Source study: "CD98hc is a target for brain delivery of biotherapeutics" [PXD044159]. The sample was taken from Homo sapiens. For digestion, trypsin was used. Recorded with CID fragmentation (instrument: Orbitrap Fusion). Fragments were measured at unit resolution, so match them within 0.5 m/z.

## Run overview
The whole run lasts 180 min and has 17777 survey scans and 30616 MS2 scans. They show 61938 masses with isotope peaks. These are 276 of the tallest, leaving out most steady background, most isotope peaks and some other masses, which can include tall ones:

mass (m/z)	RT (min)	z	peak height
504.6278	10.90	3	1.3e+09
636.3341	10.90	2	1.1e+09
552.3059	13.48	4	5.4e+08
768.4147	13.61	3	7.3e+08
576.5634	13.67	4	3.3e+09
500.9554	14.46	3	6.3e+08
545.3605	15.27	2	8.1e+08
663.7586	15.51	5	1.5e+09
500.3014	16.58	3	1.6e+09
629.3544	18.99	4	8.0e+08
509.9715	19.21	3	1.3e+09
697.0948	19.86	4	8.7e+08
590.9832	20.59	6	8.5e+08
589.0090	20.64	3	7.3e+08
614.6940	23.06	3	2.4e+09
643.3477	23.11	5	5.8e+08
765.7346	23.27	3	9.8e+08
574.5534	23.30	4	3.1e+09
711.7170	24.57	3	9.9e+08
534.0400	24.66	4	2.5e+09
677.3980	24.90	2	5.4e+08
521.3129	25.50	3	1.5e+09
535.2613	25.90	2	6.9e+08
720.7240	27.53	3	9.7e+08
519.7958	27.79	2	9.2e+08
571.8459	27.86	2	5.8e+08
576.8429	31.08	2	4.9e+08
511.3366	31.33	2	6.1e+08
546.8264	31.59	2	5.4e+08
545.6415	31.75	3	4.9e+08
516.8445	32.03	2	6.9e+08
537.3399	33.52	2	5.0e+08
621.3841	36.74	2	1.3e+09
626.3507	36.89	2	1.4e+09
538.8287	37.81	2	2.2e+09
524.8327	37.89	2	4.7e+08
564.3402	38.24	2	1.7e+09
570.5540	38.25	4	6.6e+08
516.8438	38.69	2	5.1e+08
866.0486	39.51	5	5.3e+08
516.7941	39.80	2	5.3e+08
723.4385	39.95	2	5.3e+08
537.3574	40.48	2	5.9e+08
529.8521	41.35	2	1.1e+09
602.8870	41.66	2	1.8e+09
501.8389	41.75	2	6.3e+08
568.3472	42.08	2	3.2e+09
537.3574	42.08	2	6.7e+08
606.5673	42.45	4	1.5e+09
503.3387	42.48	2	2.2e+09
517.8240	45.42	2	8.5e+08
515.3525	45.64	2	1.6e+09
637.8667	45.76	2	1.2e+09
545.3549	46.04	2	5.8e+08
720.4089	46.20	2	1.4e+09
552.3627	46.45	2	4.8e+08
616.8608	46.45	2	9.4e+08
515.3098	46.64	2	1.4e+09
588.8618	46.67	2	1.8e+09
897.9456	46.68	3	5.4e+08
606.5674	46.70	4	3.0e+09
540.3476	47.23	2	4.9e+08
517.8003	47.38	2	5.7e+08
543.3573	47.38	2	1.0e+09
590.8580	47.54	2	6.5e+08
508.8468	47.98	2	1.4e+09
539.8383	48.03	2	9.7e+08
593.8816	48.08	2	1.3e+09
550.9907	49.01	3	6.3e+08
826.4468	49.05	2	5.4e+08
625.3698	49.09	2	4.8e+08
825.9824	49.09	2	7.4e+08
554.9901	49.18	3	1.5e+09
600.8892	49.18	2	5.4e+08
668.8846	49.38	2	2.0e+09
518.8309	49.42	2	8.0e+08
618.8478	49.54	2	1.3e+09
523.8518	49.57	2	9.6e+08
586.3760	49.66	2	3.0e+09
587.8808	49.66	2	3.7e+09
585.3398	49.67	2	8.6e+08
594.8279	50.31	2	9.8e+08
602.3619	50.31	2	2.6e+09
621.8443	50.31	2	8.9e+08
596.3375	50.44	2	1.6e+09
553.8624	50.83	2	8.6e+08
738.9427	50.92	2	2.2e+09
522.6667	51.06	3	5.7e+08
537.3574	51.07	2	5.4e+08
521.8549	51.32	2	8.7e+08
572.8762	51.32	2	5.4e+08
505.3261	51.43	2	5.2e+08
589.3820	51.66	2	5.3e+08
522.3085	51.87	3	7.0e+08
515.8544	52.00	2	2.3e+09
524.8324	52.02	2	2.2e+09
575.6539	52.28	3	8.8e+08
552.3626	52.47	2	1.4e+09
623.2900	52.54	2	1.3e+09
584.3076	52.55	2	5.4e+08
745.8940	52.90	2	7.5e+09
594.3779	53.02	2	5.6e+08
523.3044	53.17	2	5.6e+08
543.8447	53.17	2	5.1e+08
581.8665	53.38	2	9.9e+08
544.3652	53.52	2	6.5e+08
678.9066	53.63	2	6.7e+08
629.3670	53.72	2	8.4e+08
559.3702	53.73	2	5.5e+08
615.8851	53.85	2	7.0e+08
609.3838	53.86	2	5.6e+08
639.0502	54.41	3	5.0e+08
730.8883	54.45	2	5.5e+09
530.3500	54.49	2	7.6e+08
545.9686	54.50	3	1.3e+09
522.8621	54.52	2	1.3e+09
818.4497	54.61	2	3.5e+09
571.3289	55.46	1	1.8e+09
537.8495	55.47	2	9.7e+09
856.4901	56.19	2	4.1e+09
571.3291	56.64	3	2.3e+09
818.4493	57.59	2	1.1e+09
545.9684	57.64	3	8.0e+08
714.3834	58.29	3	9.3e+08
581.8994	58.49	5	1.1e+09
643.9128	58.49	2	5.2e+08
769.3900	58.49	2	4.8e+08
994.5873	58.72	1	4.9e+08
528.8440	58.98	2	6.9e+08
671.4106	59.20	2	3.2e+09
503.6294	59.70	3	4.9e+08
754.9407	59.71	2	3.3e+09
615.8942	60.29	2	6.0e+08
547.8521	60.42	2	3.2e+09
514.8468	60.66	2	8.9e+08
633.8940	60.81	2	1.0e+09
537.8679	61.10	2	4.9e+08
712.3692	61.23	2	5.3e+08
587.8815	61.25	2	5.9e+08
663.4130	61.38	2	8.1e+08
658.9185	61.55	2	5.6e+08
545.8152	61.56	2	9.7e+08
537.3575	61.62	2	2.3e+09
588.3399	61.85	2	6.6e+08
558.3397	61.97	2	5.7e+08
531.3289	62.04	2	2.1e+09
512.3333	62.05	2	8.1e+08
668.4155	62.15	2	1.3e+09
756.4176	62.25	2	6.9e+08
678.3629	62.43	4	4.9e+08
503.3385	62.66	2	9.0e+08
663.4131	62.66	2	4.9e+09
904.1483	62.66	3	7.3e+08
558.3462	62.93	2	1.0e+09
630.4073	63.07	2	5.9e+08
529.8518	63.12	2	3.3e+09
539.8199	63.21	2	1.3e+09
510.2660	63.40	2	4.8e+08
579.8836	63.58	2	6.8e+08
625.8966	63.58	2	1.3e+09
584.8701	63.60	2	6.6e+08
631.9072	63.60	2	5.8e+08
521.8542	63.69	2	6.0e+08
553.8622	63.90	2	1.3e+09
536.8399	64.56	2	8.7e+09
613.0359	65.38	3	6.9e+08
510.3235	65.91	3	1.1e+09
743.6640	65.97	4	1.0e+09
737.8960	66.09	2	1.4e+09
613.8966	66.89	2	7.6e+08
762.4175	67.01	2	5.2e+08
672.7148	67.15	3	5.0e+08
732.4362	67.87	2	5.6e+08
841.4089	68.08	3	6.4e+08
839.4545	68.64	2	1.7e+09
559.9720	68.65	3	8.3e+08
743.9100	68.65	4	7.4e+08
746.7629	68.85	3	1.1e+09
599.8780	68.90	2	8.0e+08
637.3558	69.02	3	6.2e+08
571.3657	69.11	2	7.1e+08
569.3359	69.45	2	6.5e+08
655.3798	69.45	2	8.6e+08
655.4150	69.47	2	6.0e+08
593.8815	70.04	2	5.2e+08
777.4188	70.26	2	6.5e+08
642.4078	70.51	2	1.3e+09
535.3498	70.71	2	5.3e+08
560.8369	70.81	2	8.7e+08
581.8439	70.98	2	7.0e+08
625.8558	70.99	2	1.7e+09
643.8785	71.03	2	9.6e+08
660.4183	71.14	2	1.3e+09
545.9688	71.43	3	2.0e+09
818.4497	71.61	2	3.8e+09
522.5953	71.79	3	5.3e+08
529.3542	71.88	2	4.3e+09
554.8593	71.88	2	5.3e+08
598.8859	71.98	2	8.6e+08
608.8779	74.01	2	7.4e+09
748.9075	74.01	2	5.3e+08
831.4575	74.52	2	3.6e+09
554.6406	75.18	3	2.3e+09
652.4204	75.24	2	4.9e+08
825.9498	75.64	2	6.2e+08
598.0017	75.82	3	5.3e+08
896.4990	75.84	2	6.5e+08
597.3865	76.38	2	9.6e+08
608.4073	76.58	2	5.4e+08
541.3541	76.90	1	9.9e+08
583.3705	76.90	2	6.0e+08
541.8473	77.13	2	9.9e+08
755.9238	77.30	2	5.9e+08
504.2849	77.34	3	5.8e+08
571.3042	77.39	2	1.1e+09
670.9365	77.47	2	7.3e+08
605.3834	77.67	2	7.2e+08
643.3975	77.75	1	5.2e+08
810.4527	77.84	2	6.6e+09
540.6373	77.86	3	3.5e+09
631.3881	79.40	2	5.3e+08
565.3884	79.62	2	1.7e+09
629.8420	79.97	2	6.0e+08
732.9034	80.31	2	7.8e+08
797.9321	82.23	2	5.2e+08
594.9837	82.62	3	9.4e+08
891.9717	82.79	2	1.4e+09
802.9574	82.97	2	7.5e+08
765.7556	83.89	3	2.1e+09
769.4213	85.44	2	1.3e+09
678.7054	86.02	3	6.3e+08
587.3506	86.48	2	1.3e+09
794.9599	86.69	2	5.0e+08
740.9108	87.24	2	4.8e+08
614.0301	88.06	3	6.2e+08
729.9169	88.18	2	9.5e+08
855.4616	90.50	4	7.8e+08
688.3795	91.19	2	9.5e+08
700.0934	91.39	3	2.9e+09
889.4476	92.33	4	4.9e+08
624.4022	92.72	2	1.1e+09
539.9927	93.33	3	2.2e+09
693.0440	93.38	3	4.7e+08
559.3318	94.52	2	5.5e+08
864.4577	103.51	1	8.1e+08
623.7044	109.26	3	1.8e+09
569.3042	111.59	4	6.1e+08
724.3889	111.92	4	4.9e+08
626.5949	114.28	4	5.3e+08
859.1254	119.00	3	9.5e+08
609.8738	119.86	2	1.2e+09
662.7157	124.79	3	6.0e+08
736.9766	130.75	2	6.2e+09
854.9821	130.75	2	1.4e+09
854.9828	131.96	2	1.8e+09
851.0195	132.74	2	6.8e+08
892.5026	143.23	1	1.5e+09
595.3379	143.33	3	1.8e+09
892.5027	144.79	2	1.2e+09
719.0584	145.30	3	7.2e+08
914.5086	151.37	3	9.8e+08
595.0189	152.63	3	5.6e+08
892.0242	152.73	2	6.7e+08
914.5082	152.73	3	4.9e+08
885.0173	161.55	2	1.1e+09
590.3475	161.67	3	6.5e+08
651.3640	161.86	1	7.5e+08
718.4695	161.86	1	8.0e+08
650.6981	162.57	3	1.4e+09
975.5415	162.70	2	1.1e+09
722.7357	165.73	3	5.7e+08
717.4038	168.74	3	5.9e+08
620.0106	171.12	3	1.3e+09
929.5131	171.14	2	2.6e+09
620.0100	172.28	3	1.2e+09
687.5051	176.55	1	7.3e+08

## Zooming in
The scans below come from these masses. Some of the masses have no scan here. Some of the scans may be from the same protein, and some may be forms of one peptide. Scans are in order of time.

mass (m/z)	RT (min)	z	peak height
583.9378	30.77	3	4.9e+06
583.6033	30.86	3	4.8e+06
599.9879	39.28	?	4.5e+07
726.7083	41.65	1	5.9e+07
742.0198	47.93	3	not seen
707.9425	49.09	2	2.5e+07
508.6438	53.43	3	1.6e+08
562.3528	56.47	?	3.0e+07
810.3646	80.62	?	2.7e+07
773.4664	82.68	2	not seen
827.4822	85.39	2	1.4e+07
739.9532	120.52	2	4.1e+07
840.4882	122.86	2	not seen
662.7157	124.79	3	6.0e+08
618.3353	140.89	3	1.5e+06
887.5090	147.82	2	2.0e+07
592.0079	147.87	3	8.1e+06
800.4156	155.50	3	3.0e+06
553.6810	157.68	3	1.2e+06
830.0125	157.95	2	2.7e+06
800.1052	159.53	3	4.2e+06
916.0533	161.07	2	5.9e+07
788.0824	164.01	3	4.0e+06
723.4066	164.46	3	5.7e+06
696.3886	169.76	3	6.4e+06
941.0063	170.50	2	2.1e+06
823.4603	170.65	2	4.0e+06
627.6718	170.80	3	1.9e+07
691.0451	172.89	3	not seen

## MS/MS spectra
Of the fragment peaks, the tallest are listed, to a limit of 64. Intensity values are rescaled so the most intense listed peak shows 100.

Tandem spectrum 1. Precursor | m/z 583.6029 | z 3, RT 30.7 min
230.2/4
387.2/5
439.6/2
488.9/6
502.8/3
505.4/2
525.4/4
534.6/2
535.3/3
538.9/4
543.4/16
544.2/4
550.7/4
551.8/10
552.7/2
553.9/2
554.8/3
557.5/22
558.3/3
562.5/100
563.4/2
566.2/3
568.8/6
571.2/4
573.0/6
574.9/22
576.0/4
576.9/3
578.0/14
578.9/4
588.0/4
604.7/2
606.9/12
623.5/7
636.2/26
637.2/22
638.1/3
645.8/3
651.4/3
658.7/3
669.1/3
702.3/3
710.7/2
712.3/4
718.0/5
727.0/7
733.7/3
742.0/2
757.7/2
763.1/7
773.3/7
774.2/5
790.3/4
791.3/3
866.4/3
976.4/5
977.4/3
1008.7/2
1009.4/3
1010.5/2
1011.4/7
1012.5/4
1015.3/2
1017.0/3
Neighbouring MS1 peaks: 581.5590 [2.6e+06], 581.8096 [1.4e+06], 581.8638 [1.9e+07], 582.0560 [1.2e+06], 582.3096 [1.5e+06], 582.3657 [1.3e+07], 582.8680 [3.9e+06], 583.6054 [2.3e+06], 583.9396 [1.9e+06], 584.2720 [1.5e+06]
Suggested sequence: (tmt)-AM(ox)NNNWHPGC(cam)FR (prob. 0.95)
Peaks accounted for:
m/z 387.2: y6²⁺
m/z 557.5: b7²⁺
m/z 636.2: y5
m/z 651.4: y10²⁺
m/z 790.3: b5
m/z 976.4: b6
m/z 977.4: b6 iso1

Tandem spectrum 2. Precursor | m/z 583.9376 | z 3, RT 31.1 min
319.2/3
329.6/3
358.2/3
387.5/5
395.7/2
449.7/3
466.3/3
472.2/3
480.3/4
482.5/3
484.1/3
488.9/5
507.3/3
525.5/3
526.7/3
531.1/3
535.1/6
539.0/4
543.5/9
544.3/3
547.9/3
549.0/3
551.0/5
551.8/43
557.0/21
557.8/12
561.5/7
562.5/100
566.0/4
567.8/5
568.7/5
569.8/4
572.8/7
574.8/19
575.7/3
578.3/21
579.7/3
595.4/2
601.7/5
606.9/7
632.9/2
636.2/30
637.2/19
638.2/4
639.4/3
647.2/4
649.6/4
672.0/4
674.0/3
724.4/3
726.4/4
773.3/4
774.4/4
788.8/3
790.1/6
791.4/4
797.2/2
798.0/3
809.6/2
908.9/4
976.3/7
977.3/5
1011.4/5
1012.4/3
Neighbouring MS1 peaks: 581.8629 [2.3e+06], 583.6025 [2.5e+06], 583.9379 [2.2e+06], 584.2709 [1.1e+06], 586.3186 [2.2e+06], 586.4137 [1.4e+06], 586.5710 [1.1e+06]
Suggested sequence: (tmt)-AM(ox)NNNWHPGC(cam)FR with an M+1 precursor (prob. 0.95)
Peaks accounted for:
m/z 557.0: b7²⁺
m/z 562.5: b3
m/z 636.2: y5
m/z 790.1: b5
m/z 976.3: b6
m/z 977.3: b6 iso1

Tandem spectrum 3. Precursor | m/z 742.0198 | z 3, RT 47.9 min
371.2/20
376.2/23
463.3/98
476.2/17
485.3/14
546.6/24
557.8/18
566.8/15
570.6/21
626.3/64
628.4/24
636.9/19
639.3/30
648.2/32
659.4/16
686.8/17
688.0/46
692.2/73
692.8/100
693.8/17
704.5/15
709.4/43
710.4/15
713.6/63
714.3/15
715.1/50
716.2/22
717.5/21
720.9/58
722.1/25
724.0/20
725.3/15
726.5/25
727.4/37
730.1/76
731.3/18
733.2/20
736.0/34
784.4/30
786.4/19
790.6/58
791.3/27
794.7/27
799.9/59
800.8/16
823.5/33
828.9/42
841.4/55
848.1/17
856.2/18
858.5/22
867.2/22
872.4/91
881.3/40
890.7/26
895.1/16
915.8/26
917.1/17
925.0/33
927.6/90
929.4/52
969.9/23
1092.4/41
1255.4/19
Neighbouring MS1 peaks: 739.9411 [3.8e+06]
Suggested sequence: (tmt)-RRNQAIYAAVDDDDDDAA with an M+1 precursor (prob. 0.30)
Peaks accounted for:
m/z 628.4: a3 or b9-H2O²⁺
m/z 686.8: b10²⁺
m/z 784.4: b4
m/z 917.1: b14²⁺
m/z 1092.4: y11
m/z 1255.4: y12

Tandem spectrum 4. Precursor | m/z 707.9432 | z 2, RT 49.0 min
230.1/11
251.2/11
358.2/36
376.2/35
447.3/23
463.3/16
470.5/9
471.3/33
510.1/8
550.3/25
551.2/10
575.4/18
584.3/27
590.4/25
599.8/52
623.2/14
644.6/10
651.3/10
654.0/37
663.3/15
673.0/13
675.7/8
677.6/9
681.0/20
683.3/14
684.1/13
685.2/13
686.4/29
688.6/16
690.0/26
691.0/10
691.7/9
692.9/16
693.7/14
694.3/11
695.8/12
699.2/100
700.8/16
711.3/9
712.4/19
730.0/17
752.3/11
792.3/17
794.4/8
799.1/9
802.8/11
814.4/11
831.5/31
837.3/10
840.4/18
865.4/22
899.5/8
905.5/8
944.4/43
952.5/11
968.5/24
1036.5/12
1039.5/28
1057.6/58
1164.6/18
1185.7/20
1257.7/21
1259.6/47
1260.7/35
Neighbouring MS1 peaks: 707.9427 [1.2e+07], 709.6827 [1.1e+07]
Suggested sequence: (tmt)-QLLQQQAK(tmt) (prob. 0.99)
Peaks accounted for:
m/z 358.2: b1
m/z 376.2: y1
m/z 447.3: y2
m/z 471.3: b2
m/z 575.4: y3
m/z 584.3: b3
m/z 686.4: y4-NH3
m/z 694.3: b4-H2O
m/z 699.2: parent-H2O²⁺
m/z 712.4: b4
m/z 814.4: y5-NH3
m/z 831.5: y5
m/z 840.4: b5
m/z 944.4: y6
m/z 968.5: b6
m/z 1039.5: b7
m/z 1057.6: y7

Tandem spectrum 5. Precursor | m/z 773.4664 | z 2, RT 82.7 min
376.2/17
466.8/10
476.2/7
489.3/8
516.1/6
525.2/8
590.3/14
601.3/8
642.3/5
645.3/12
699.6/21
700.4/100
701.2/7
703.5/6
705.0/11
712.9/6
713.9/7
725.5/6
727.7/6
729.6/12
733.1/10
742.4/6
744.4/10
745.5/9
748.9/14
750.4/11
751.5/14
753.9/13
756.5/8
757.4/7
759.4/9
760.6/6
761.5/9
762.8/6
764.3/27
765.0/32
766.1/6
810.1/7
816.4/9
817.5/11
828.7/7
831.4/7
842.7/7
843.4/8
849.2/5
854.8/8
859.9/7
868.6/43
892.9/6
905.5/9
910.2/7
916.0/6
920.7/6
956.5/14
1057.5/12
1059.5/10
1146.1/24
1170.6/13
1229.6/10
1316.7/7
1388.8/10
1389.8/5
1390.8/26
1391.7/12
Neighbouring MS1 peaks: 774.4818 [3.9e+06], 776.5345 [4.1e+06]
Suggested sequence: (tmt)-SGLNQNLTLK(tmt) (prob. 0.90)
Peaks accounted for:
m/z 376.2: y1
m/z 489.3: y2
m/z 590.3: y3
m/z 601.3: b4
m/z 703.5: y4
m/z 765.0: parent-H2O²⁺
m/z 817.5: y5
m/z 843.4: b6
m/z 956.5: b7
m/z 1057.5: b8
m/z 1059.5: y7
m/z 1170.6: b9
m/z 1229.6: y9

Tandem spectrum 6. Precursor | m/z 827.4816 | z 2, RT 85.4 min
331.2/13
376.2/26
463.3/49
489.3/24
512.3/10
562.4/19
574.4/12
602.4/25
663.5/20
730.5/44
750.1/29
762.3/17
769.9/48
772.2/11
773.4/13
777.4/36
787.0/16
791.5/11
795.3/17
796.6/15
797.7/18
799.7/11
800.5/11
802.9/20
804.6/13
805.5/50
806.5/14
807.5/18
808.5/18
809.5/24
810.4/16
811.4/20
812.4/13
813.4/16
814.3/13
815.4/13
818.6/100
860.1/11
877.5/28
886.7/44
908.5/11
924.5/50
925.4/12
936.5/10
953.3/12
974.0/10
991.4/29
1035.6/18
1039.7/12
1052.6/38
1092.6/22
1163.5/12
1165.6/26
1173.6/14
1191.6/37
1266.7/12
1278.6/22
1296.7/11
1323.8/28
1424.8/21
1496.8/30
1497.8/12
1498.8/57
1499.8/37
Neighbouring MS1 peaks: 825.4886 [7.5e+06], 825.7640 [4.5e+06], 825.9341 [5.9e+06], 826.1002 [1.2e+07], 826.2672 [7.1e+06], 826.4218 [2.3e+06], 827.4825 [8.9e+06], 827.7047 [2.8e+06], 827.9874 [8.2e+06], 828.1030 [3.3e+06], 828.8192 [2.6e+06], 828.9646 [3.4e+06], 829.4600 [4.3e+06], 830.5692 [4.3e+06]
Suggested sequence: (tmt)-TGTLQFNTVSK(tmt) (prob. 0.99)
Peaks accounted for:
m/z 331.2: b1
m/z 376.2: y1
m/z 463.3: y2
m/z 489.3: b3
m/z 562.4: y3
m/z 574.4: a4 or y8-H2O²⁺
m/z 602.4: b4
m/z 663.5: y4
m/z 730.5: b5
m/z 777.4: y5
m/z 818.6: parent-H2O²⁺
m/z 877.5: b6
m/z 924.5: y6
m/z 925.4: y6 iso1
m/z 991.4: b7
m/z 1052.6: y7
m/z 1092.6: b8
m/z 1165.6: y8
m/z 1173.6: b9-H2O
m/z 1191.6: b9
m/z 1266.7: y9
m/z 1278.6: b10
m/z 1323.8: y10

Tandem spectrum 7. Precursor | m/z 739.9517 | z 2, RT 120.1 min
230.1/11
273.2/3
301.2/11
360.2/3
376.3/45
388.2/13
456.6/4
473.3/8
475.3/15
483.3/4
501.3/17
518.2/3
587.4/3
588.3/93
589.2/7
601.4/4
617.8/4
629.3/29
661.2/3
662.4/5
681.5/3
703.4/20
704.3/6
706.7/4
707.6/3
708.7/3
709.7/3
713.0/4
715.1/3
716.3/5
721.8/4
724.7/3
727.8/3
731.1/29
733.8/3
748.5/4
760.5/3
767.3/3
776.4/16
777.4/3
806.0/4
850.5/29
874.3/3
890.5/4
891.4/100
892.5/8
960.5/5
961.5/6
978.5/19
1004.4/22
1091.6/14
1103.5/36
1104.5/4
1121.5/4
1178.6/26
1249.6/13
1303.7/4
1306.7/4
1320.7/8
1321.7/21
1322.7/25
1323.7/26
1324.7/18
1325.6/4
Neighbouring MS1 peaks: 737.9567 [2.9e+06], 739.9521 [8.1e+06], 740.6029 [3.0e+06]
Suggested sequence: (tmt)-ASLQFDLVK(tmt) (prob. 0.99)
Peaks accounted for:
m/z 273.2: a1
m/z 301.2: b1
m/z 360.2: a2
m/z 376.3: y1
m/z 388.2: b2
m/z 473.3: a3
m/z 475.3: y2
m/z 483.3: b3-H2O
m/z 501.3: b3
m/z 588.3: y3
m/z 589.2: y3 iso1
m/z 601.4: a4
m/z 629.3: b4
m/z 703.4: y4
m/z 704.3: y4 iso1
m/z 731.1: parent-H2O²⁺
m/z 748.5: a5
m/z 776.4: b5
m/z 777.4: b5 iso1
m/z 850.5: y5
m/z 874.3: b6-NH3
m/z 891.4: b6
m/z 892.5: b6 iso1
m/z 960.5: y6-H2O
m/z 961.5: y6-NH3
m/z 978.5: y6
m/z 1004.4: b7
m/z 1091.6: y7
m/z 1103.5: b8
m/z 1104.5: b8 iso1
m/z 1178.6: y8

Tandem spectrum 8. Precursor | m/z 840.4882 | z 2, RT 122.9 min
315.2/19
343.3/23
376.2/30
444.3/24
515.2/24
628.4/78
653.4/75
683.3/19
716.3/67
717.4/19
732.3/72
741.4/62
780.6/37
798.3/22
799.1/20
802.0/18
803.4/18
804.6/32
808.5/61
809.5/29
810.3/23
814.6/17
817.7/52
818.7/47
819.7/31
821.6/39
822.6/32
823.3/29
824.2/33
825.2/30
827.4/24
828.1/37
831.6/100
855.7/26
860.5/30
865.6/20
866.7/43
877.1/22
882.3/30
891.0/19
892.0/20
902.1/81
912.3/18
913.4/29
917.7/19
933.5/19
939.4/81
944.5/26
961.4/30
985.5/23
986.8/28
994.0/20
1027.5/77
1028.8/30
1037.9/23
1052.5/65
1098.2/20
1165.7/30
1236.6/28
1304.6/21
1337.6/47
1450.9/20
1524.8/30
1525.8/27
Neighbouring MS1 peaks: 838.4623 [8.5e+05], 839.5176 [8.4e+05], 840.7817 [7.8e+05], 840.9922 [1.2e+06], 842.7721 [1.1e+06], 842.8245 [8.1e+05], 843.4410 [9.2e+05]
Suggested sequence: (tmt)-LTALLGNDNYK(tmt) (prob. 0.99)
Peaks accounted for:
m/z 315.2: a1
m/z 343.3: b1
m/z 376.2: y1
m/z 444.3: b2
m/z 515.2: b3
m/z 628.4: b4
m/z 653.4: y3
m/z 741.4: b5
m/z 831.6: parent-H2O²⁺
m/z 882.3: y5
m/z 939.4: y6
m/z 1027.5: b8
m/z 1052.5: y7
m/z 1165.7: y8
m/z 1236.6: y9
m/z 1304.6: b10
m/z 1337.6: y10

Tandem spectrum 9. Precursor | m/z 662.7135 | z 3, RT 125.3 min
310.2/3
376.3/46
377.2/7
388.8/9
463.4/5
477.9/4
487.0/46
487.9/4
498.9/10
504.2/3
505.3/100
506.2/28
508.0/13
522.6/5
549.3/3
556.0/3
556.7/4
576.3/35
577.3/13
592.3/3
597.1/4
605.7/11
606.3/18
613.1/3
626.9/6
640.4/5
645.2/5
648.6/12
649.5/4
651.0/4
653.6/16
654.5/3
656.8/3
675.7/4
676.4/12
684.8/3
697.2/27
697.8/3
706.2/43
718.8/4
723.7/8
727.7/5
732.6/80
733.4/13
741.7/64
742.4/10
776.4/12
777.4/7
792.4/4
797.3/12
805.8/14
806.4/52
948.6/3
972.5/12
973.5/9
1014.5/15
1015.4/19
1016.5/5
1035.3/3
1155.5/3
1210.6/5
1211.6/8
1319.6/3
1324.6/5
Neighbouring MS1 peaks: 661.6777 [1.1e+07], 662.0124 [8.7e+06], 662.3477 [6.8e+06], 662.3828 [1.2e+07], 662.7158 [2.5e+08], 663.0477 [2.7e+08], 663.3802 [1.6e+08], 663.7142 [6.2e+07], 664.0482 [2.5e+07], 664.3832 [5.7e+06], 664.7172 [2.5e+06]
Suggested sequence: (tmt)-FQSHIRVQGEAQK(tmt) (prob. 0.95)
Peaks accounted for:
m/z 376.3: y1
m/z 504.2: y2
m/z 505.3: b2
m/z 506.2: b2 iso1
m/z 549.3: b7²⁺
m/z 592.3: b3
m/z 656.8: parent-H2O³⁺
m/z 706.2: b10²⁺
m/z 741.7: y11²⁺
m/z 742.4: b11²⁺
m/z 806.4: b12²⁺

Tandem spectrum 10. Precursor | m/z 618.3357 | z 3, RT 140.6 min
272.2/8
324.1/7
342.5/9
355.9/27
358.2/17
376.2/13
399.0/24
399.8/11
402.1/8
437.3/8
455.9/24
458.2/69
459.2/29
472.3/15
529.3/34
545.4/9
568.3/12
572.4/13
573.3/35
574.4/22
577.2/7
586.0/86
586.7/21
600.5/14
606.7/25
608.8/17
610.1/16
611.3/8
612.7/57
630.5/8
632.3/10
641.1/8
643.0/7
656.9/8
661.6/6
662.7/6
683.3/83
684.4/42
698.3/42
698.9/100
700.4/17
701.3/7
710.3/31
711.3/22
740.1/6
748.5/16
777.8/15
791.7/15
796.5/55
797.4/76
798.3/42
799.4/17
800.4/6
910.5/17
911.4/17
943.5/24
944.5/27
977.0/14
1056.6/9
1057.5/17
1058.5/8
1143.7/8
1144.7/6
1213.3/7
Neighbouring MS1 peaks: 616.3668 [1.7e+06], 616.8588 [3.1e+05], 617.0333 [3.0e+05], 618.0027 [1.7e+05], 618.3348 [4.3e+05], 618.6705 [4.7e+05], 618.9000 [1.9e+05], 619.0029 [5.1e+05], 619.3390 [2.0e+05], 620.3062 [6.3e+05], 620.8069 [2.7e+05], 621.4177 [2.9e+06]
Suggested sequence: (tmt)-QPIDIFLSHDWPR (prob. 0.99)
Peaks accounted for:
m/z 272.2: y2
m/z 355.9: y5²⁺
m/z 358.2: b1
m/z 399.0: y6²⁺ or b5²⁺
m/z 437.3: b2-H2O
m/z 455.9: y7²⁺
m/z 458.2: y3
m/z 459.2: y3 iso1
m/z 472.3: b6²⁺
m/z 529.3: y8²⁺ or b7²⁺
m/z 568.3: b3
m/z 572.4: b8²⁺
m/z 573.3: y4
m/z 586.0: y9²⁺
m/z 612.7: parent-H2O³⁺
m/z 641.1: b9²⁺
m/z 683.3: b4
m/z 684.4: b4 iso1
m/z 698.3: b10²⁺
m/z 710.3: y5
m/z 748.5: y12²⁺
m/z 791.7: b11²⁺
m/z 796.5: b5
m/z 797.4: y6
m/z 798.3: y6 iso1
m/z 910.5: y7
m/z 943.5: b6
m/z 1056.6: b7
m/z 1057.5: y8
m/z 1058.5: y8 iso1
m/z 1143.7: b8
m/z 1144.7: b8 iso1

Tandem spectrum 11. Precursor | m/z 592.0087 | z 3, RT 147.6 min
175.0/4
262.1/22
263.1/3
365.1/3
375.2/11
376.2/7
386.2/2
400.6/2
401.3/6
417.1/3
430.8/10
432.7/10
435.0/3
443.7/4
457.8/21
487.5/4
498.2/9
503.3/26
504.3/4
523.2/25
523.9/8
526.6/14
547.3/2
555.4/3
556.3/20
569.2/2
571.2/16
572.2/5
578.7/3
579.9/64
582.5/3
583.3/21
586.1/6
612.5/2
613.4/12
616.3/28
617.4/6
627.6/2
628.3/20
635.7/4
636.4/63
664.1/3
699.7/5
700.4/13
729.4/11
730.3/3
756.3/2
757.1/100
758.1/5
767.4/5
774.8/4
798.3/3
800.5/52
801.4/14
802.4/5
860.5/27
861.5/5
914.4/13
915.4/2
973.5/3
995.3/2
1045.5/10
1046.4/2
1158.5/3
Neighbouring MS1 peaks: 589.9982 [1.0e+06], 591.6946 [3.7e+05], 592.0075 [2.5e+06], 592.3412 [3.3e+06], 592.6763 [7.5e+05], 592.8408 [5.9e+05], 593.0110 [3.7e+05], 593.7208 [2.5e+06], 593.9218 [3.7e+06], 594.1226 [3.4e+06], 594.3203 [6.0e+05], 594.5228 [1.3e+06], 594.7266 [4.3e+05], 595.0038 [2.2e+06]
Suggested sequence: (tmt)-TIQNDIMLLQLSR (prob. 0.99)
Peaks accounted for:
m/z 175.0: y1
m/z 262.1: y2
m/z 365.1: y6²⁺
m/z 375.2: y3
m/z 430.8: y7²⁺
m/z 457.8: b6²⁺
m/z 487.5: y8²⁺
m/z 503.3: y4
m/z 504.3: y4 iso1
m/z 523.2: b7²⁺
m/z 555.4: b3-NH3
m/z 579.9: b8²⁺
m/z 616.3: y5
m/z 617.4: y5 iso1
m/z 636.4: b9²⁺
m/z 700.4: b10²⁺
m/z 729.4: y6
m/z 730.3: y6 iso1
m/z 757.1: b11²⁺
m/z 800.5: b12²⁺
m/z 860.5: y7
m/z 861.5: y7 iso1
m/z 914.4: b6
m/z 915.4: b6 iso1
m/z 973.5: y8
m/z 1045.5: b7
m/z 1046.4: b7 iso1
m/z 1158.5: b8

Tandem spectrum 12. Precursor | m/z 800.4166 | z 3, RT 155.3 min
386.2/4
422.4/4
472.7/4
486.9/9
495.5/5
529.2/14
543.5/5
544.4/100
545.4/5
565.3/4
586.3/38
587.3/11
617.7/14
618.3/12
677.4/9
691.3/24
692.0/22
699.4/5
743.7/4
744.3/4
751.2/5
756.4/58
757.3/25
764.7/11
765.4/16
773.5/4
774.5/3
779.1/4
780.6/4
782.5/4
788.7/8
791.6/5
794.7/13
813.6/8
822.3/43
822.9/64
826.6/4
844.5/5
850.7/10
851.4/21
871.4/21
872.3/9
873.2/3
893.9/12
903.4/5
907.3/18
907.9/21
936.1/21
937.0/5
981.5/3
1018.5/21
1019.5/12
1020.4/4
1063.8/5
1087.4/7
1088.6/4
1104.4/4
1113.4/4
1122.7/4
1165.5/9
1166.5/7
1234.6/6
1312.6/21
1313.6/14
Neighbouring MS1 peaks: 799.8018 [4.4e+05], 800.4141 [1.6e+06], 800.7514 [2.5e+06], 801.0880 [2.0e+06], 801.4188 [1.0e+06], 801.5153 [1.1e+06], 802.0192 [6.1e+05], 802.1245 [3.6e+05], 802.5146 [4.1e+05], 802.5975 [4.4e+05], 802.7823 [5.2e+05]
Suggested sequence: (tmt)-RPVFNEDFFFDGLGPASVR (prob. 0.99)
Peaks accounted for:
m/z 386.2: b1
m/z 486.9: b6²⁺
m/z 529.2: y5
m/z 544.4: b7²⁺
m/z 565.3: b3-NH3
m/z 586.3: y6
m/z 587.3: y6 iso1
m/z 617.7: b8²⁺
m/z 691.3: b9²⁺
m/z 699.4: y7
m/z 756.4: y8
m/z 757.3: y8 iso1
m/z 764.7: b10²⁺
m/z 794.7: parent-H2O³⁺
m/z 822.9: b11²⁺
m/z 851.4: b12²⁺
m/z 871.4: y9
m/z 872.3: y9 iso1
m/z 907.9: b13²⁺
m/z 936.1: b14²⁺
m/z 1018.5: y10
m/z 1019.5: y10 iso1
m/z 1087.4: b7
m/z 1088.6: b7 iso1
m/z 1165.5: y11
m/z 1166.5: y11 iso1
m/z 1234.6: b8
m/z 1312.6: y12
m/z 1313.6: y12 iso1

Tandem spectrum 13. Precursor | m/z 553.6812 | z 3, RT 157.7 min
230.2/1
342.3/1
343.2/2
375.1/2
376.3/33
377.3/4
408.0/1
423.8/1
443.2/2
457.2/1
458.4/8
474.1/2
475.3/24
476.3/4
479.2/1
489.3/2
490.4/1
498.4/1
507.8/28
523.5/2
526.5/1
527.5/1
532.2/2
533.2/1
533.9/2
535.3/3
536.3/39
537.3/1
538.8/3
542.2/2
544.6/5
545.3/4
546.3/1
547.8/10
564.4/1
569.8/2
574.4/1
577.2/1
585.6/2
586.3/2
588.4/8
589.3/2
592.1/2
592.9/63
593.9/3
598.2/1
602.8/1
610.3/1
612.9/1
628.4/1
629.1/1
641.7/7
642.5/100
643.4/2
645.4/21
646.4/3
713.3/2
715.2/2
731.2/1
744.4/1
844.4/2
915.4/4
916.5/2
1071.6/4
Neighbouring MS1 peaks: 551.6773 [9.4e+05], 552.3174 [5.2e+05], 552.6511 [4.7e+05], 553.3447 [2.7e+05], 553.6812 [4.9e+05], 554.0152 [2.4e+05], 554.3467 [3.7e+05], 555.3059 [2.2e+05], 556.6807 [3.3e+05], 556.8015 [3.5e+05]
Suggested sequence: (tmt)-MLLGAEAVGLVK(tmt) (prob. 0.99)
Peaks accounted for:
m/z 376.3: y1
m/z 377.3: y1 iso1
m/z 458.4: b7²⁺
m/z 475.3: y2
m/z 476.3: y2 iso1
m/z 507.8: b8²⁺
m/z 536.3: b9²⁺
m/z 547.8: parent-H2O³⁺
m/z 588.4: y3
m/z 589.3: y3 iso1
m/z 592.9: b10²⁺
m/z 642.5: b11²⁺
m/z 645.4: y4
m/z 646.4: y4 iso1
m/z 915.4: b7
m/z 916.5: b7 iso1
m/z 1071.6: b9

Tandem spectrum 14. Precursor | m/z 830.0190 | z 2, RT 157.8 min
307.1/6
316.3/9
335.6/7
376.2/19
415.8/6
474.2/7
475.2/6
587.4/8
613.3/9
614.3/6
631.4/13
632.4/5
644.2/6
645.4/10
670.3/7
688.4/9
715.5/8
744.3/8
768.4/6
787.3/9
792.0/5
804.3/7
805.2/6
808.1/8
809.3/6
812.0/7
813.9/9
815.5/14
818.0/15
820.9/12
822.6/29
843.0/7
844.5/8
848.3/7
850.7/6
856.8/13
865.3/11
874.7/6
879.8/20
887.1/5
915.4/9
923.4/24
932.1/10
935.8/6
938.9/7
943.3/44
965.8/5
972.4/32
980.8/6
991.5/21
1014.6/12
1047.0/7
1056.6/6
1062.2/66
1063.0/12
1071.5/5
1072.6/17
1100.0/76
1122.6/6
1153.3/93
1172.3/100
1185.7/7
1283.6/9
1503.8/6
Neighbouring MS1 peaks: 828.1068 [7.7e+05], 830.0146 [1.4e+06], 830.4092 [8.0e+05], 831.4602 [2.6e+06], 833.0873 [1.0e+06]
The same neutral mass as scan 13, at another charge and at about the same time. Shared peaks include that scan's b7, b9, y1 and y4.
Suggested sequence: (tmt)-MLLGAEAVGLVK(tmt) (prob. 0.90)
Peaks accounted for:
m/z 376.2: y1
m/z 474.2: b2
m/z 587.4: b3
m/z 645.4: y4
m/z 715.5: b5
m/z 815.5: y6
m/z 820.9: parent-H2O²⁺
m/z 844.5: b6
m/z 915.4: b7
m/z 1014.6: b8
m/z 1071.5: b9
m/z 1072.6: y9
m/z 1185.7: y10
m/z 1283.6: b11

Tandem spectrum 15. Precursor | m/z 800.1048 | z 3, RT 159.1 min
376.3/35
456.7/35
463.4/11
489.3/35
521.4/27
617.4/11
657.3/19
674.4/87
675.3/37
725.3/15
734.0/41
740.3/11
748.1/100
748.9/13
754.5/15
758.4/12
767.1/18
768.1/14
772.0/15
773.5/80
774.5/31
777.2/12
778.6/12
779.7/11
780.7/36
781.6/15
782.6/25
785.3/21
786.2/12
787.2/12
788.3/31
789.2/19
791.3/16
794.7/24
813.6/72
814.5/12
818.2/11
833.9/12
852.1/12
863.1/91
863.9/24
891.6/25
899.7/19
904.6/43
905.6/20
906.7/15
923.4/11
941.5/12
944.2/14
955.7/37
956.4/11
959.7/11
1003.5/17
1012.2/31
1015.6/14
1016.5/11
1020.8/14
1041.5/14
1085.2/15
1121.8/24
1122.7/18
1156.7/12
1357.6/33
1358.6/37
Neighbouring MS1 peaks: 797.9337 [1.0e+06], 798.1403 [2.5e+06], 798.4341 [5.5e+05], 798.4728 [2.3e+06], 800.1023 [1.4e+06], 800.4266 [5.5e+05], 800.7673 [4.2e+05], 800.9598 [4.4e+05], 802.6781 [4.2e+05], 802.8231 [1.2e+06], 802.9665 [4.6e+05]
Suggested sequence: (tmt)-ELGQTWANLDHMVGQLK(tmt) (prob. 0.99)
Peaks accounted for:
m/z 376.3: y1
m/z 489.3: y2
m/z 521.4: y7²⁺
m/z 617.4: y3
m/z 657.3: b4
m/z 674.4: y4
m/z 675.3: y4 iso1
m/z 740.3: b5-H2O
m/z 748.1: b11²⁺
m/z 758.4: b5
m/z 773.5: y5
m/z 774.5: y5 iso1
m/z 813.6: b12²⁺
m/z 863.1: b13²⁺
m/z 891.6: b14²⁺
m/z 904.6: y6
m/z 905.6: y6 iso1
m/z 955.7: b15²⁺
m/z 1012.2: b16²⁺
m/z 1015.6: b7
m/z 1016.5: b7 iso1
m/z 1020.8: y16²⁺
m/z 1041.5: y7
m/z 1156.7: y8
m/z 1357.6: b10

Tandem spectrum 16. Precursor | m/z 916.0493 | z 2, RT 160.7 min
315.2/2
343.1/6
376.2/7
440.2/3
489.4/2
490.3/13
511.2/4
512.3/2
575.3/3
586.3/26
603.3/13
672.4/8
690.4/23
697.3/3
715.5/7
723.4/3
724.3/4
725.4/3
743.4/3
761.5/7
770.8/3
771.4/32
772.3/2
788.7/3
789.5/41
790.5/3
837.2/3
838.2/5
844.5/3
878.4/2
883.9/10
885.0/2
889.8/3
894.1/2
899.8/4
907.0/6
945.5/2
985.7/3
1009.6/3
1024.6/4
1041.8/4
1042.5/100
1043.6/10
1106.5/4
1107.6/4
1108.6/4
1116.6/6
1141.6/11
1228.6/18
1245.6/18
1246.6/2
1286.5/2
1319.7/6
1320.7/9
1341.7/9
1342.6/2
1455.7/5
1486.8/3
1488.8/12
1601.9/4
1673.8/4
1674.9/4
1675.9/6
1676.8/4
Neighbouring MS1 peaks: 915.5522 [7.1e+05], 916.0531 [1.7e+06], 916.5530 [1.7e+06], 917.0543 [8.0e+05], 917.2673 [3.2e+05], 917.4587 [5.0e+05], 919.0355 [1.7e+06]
Suggested sequence: (tmt)-LFLSVPTEEPLK(tmt) (prob. 0.99)
Peaks accounted for:
m/z 315.2: a1
m/z 343.1: b1
m/z 376.2: y1
m/z 489.4: y2
m/z 490.3: b2
m/z 575.3: a3
m/z 586.3: y3
m/z 603.3: b3
m/z 672.4: b4-H2O
m/z 690.4: b4
m/z 697.3: y4-H2O
m/z 715.5: y4
m/z 761.5: a5
m/z 771.4: b5-H2O
m/z 772.3: b5-H2O iso1
m/z 789.5: b5
m/z 790.5: b5 iso1
m/z 844.5: y5
m/z 907.0: parent-H2O²⁺
m/z 945.5: y6
m/z 1024.6: y7-H2O
m/z 1042.5: y7
m/z 1043.6: y7 iso1
m/z 1116.6: b8
m/z 1141.6: y8
m/z 1228.6: y9
m/z 1245.6: b9
m/z 1246.6: b9 iso1
m/z 1341.7: y10
m/z 1342.6: b10
m/z 1455.7: b11
m/z 1488.8: y11

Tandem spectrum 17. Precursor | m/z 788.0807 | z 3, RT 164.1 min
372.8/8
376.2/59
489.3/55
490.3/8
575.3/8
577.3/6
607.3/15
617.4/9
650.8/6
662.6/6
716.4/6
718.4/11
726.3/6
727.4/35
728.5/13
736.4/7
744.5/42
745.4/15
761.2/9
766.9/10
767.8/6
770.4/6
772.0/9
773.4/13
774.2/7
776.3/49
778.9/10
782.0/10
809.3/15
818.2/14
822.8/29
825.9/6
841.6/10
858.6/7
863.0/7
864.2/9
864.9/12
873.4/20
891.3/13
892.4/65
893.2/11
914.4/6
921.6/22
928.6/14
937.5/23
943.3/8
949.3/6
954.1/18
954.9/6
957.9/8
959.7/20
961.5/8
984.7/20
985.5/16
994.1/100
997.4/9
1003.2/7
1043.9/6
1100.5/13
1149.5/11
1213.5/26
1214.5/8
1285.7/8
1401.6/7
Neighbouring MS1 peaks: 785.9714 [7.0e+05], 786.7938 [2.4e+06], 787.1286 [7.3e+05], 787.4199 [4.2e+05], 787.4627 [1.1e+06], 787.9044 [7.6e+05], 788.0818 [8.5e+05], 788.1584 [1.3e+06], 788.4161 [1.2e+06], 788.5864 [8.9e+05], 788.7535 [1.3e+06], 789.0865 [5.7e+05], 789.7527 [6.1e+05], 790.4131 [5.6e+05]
Suggested sequence: (tmt)-FSEFSSWISTNETQLK(tmt) (prob. 0.99)
Peaks accounted for:
m/z 376.2: y1
m/z 489.3: y2
m/z 490.3: y2 iso1
m/z 575.3: y8²⁺ or b3-H2O
m/z 607.3: b8²⁺
m/z 617.4: y3
m/z 650.8: b9²⁺
m/z 718.4: y4
m/z 809.3: b5-H2O
m/z 822.8: b12²⁺
m/z 873.4: b13²⁺
m/z 914.4: b6
m/z 928.6: b14-H2O²⁺
m/z 937.5: b14²⁺
m/z 961.5: y6
m/z 1100.5: b7
m/z 1149.5: y8
m/z 1213.5: b8
m/z 1214.5: b8 iso1
m/z 1401.6: b10

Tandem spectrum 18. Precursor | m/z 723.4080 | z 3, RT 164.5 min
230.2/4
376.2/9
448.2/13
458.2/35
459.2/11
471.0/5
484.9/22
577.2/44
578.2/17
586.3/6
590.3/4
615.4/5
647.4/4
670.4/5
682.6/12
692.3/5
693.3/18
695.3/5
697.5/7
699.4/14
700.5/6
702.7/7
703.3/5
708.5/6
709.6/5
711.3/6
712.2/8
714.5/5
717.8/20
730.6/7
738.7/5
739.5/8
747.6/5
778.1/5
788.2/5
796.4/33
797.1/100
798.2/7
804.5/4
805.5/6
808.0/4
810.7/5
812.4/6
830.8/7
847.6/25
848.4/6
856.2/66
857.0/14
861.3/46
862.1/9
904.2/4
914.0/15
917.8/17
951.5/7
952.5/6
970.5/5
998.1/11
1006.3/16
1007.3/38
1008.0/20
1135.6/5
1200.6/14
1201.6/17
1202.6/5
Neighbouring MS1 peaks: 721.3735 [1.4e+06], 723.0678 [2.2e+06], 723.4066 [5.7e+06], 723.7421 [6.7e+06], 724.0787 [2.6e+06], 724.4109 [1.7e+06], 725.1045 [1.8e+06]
Suggested sequence: (tmt)-IDQLIRPINALDELC(cam)R (prob. 0.99)
Peaks accounted for:
m/z 448.2: y3
m/z 458.2: b2
m/z 459.2: b2 iso1
m/z 577.2: y4
m/z 578.2: y4 iso1
m/z 586.3: b3
m/z 682.6: b10²⁺
m/z 692.3: y5
m/z 699.4: b4
m/z 700.5: b4 iso1
m/z 796.4: b12²⁺
m/z 805.5: y6
m/z 812.4: b5
m/z 856.2: y14²⁺
m/z 861.3: b13²⁺
m/z 917.8: b14²⁺
m/z 951.5: b6-NH3
m/z 1200.6: y10

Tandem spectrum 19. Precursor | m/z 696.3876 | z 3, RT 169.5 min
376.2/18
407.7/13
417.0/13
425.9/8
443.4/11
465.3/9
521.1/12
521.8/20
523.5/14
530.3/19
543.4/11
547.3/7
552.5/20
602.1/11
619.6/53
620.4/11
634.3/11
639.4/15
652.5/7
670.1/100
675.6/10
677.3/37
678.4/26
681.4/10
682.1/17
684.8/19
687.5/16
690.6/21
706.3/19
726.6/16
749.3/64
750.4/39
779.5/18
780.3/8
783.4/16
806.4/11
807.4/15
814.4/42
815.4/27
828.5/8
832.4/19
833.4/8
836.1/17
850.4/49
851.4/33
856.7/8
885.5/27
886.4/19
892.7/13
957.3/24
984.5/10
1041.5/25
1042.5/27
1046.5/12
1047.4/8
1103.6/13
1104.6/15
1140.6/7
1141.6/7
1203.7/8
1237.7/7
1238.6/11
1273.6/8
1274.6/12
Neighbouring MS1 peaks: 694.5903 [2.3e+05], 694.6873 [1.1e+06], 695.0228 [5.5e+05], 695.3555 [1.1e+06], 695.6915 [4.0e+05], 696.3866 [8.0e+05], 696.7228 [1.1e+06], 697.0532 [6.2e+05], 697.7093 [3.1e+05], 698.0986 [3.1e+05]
Suggested sequence: (tmt)-GFLSDTPVGVAHFILER (prob. 0.99)
Peaks accounted for:
m/z 443.4: y7²⁺
m/z 521.1: y9²⁺
m/z 530.3: y4
m/z 543.4: b9-H2O²⁺
m/z 547.3: b3
m/z 552.5: b9²⁺
m/z 602.1: b10²⁺
m/z 619.6: y11²⁺
m/z 634.3: b4
m/z 670.1: y12²⁺
m/z 677.3: y5
m/z 690.6: parent-H2O³⁺
m/z 706.3: b12²⁺
m/z 749.3: b5
m/z 750.4: b5 iso1
m/z 779.5: b13²⁺
m/z 814.4: y6
m/z 815.4: y6 iso1
m/z 832.4: b6-H2O
m/z 833.4: b6-H2O iso1
m/z 836.1: b14²⁺
m/z 850.4: b6
m/z 851.4: b6 iso1
m/z 885.5: y7
m/z 886.4: y7 iso1
m/z 892.7: b15²⁺
m/z 984.5: y8
m/z 1041.5: y9
m/z 1046.5: b8
m/z 1047.4: b8 iso1
m/z 1103.6: b9
m/z 1140.6: y10
m/z 1237.7: y11
m/z 1273.6: b11

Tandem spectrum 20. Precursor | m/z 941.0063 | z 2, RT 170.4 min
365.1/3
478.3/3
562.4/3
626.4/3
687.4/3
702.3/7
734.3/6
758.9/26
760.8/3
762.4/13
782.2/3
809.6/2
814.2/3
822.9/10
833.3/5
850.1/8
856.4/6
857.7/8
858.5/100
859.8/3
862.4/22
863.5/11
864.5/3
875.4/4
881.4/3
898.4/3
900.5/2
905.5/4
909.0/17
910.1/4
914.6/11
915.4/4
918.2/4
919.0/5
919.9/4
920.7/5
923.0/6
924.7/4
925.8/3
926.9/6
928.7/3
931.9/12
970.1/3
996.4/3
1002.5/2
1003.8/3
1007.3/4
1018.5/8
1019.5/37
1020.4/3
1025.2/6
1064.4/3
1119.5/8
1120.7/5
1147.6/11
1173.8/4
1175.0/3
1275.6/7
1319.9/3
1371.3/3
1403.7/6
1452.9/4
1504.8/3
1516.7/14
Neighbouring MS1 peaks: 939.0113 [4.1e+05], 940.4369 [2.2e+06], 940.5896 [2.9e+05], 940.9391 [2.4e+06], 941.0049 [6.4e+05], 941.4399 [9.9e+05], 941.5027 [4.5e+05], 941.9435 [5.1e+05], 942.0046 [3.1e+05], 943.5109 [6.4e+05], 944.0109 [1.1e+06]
Suggested sequence: (tmt)-FANSLTGVQQQLQAF (prob. 0.99)
Peaks accounted for:
m/z 365.1: y3
m/z 478.3: y4
m/z 562.4: b3
m/z 734.3: y6
m/z 762.4: b5
m/z 862.4: y7
m/z 863.5: b6
m/z 864.5: b6 iso1
m/z 931.9: parent-H2O²⁺
m/z 1002.5: b8-NH3
m/z 1018.5: y9
m/z 1019.5: b8
m/z 1020.4: b8 iso1
m/z 1119.5: y10
m/z 1120.7: y10 iso1
m/z 1147.6: b9
m/z 1275.6: b10
m/z 1403.7: b11
m/z 1504.8: y14
m/z 1516.7: b12

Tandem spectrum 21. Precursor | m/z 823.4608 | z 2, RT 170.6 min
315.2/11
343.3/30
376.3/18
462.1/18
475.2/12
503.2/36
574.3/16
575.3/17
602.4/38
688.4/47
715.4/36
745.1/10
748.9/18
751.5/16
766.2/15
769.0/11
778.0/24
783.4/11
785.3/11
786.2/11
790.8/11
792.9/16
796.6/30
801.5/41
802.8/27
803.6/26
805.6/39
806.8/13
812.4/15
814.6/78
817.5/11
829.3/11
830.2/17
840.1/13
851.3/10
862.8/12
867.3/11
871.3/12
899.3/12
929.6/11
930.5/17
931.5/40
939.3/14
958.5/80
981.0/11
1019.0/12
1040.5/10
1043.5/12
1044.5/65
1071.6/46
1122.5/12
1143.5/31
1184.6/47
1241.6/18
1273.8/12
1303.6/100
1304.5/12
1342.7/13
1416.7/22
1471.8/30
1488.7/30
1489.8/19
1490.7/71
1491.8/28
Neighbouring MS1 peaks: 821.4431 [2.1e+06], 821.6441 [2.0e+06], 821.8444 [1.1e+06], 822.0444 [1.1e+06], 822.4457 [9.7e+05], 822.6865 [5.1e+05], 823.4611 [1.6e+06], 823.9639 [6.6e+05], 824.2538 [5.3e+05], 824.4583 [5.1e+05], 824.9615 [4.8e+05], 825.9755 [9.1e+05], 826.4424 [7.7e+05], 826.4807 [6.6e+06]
Suggested sequence: (tmt)-LC(cam)VLNEILGTER (prob. 0.99)
Peaks accounted for:
m/z 315.2: a1
m/z 343.3: b1
m/z 462.1: y4
m/z 475.2: a2
m/z 503.2: b2
m/z 574.3: a3
m/z 575.3: y5
m/z 602.4: b3
m/z 688.4: y6
m/z 715.4: b4
m/z 801.5: a5
m/z 812.4: b5-NH3
m/z 814.6: parent-H2O²⁺
m/z 817.5: y7
m/z 930.5: a6
m/z 931.5: y8
m/z 958.5: b6
m/z 1043.5: a7
m/z 1044.5: y9
m/z 1071.6: b7
m/z 1143.5: y10
m/z 1184.6: b8
m/z 1241.6: b9
m/z 1303.6: y11
m/z 1304.5: y11 iso1
m/z 1342.7: b10
m/z 1471.8: b11

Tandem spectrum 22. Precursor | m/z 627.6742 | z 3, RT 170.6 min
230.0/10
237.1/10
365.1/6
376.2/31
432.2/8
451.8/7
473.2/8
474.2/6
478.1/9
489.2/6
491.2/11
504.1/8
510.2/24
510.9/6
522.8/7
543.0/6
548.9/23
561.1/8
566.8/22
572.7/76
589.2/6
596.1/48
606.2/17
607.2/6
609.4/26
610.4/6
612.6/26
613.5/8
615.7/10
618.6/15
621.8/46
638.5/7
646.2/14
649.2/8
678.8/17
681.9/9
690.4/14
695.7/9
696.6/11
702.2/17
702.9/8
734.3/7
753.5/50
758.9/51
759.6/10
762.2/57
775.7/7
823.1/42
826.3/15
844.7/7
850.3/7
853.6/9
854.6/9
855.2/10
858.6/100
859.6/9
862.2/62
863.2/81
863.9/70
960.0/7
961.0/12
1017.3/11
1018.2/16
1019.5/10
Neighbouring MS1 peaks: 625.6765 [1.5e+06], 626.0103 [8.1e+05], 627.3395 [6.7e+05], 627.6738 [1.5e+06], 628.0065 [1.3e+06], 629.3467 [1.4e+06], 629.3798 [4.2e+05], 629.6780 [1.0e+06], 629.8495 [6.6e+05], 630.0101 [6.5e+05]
The same neutral mass as scan 20, in a different charge state and at about the same time. Recurring here: scan 20's b5, b6, b8, y3, y4, y7 and y9.
Suggested sequence: (tmt)-FANSLTGVQQQLQAF (prob. 0.99)
Peaks accounted for:
m/z 237.1: y2
m/z 365.1: y3
m/z 451.8: b7-H2O²⁺
m/z 478.1: y4
m/z 510.2: b8²⁺
m/z 589.2: y5-NH3
m/z 606.2: y5
m/z 607.2: y5 iso1
m/z 621.8: parent-H2O³⁺
m/z 649.2: b4
m/z 702.2: b11²⁺
m/z 758.9: b12²⁺
m/z 762.2: b5
m/z 823.1: b13²⁺
m/z 858.6: b14²⁺
m/z 862.2: y7
m/z 863.2: b6
m/z 1018.2: y9
m/z 1019.5: b8

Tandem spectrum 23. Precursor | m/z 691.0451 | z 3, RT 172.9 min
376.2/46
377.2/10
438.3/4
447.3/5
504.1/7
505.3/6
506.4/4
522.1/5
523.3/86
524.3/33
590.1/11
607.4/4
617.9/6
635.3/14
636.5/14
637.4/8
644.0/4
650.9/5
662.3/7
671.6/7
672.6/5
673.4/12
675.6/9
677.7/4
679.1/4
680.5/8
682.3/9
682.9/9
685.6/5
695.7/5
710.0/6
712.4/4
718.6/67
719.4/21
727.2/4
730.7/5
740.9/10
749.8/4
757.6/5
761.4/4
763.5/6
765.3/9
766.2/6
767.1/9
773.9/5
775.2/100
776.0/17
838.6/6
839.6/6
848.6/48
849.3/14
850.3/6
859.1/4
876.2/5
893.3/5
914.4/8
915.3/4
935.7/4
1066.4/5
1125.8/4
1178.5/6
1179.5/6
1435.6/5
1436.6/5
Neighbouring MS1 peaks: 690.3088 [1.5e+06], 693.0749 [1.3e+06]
Suggested sequence: MAATFIGNSTAIQELFK(tmt) (prob. 0.99)
Peaks accounted for:
m/z 376.2: y1
m/z 377.2: y1 iso1
m/z 522.1: b5
m/z 523.3: y2
m/z 524.3: y2 iso1
m/z 590.1: y8²⁺ or b12²⁺
m/z 635.3: b6
m/z 636.5: y3
m/z 718.6: b14²⁺
m/z 765.3: y4
m/z 775.2: b15²⁺ or y12²⁺
m/z 848.6: b16²⁺
m/z 849.3: y13²⁺
m/z 893.3: b9
m/z 1178.5: b12
m/z 1435.6: b14
m/z 1436.6: y11

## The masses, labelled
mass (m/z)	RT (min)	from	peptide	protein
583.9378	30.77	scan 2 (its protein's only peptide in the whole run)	(tmt)-AM(ox)NNNWHPGC(cam)FR with an M+1 precursor	LIMS2 (rests on one peptide)
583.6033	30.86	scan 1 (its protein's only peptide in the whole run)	(tmt)-AM(ox)NNNWHPGC(cam)FR	LIMS2 (rests on one peptide)
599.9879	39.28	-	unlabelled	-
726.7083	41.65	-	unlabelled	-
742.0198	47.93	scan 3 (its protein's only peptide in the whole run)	(tmt)-RRNQAIYAAVDDDDDDAA with an M+1 precursor (only a guess)	DBR1, if the peptide is right (rests on one peptide)
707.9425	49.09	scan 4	(tmt)-QLLQQQAK(tmt)	SYNE1
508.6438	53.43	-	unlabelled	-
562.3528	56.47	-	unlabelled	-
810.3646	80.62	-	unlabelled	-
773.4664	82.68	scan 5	(tmt)-SGLNQNLTLK(tmt)	SYNE1
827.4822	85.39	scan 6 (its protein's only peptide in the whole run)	(tmt)-TGTLQFNTVSK(tmt)	JAM2 (rests on one peptide)
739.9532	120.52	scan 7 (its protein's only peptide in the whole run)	(tmt)-ASLQFDLVK(tmt)	C1QTNF5 (rests on one peptide)
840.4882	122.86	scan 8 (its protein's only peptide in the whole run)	(tmt)-LTALLGNDNYK(tmt)	KIFAP3 (rests on one peptide)
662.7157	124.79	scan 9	(tmt)-FQSHIRVQGEAQK(tmt)	IQSEC2
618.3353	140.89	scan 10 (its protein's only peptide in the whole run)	(tmt)-QPIDIFLSHDWPR	DBR1 (rests on one peptide)
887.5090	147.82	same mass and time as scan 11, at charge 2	(tmt)-TIQNDIMLLQLSR	CTSG
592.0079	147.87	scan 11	(tmt)-TIQNDIMLLQLSR	CTSG
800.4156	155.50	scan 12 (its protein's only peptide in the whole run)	(tmt)-RPVFNEDFFFDGLGPASVR	C2CD4C (rests on one peptide)
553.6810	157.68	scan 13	(tmt)-MLLGAEAVGLVK(tmt)	ANO10
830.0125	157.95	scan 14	(tmt)-MLLGAEAVGLVK(tmt)	ANO10
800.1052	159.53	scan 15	(tmt)-ELGQTWANLDHMVGQLK(tmt)	SYNE1
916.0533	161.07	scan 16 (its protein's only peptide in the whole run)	(tmt)-LFLSVPTEEPLK(tmt)	GRAMD2B (rests on one peptide)
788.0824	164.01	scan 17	(tmt)-FSEFSSWISTNETQLK(tmt)	SYNE1
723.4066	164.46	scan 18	(tmt)-IDQLIRPINALDELC(cam)R	PREX1
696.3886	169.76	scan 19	(tmt)-GFLSDTPVGVAHFILER	IQSEC2
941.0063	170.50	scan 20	(tmt)-FANSLTGVQQQLQAF	SPTB
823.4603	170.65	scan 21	(tmt)-LC(cam)VLNEILGTER	PREX1
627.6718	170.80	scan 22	(tmt)-FANSLTGVQQQLQAF	SPTB
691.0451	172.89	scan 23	MAATFIGNSTAIQELFK(tmt)	TUBB4A

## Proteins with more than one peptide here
- Scans 4, 5, 15 and 17: 4 peptides of Nesprin-1 (SYNE1, Q8NF91). These scans cover residues 1133-1148, 1414-1421, 6579-6588 and 7106-7122 of its 8797 residues.
- Scans 9 and 19: 2 peptides of IQ motif and SEC7 domain-containing protein 2 (IQSEC2, Q5JU85). These scans cover residues 779-795 and 840-852 of its 1488 residues.
- Scans 18 and 21: 2 peptides of Phosphatidylinositol 3,4,5-trisphosphate-dependent Rac exchanger 1 protein (PREX1, Q8TCU6). These scans cover residues 51-62 and 1529-1544 of its 1659 residues.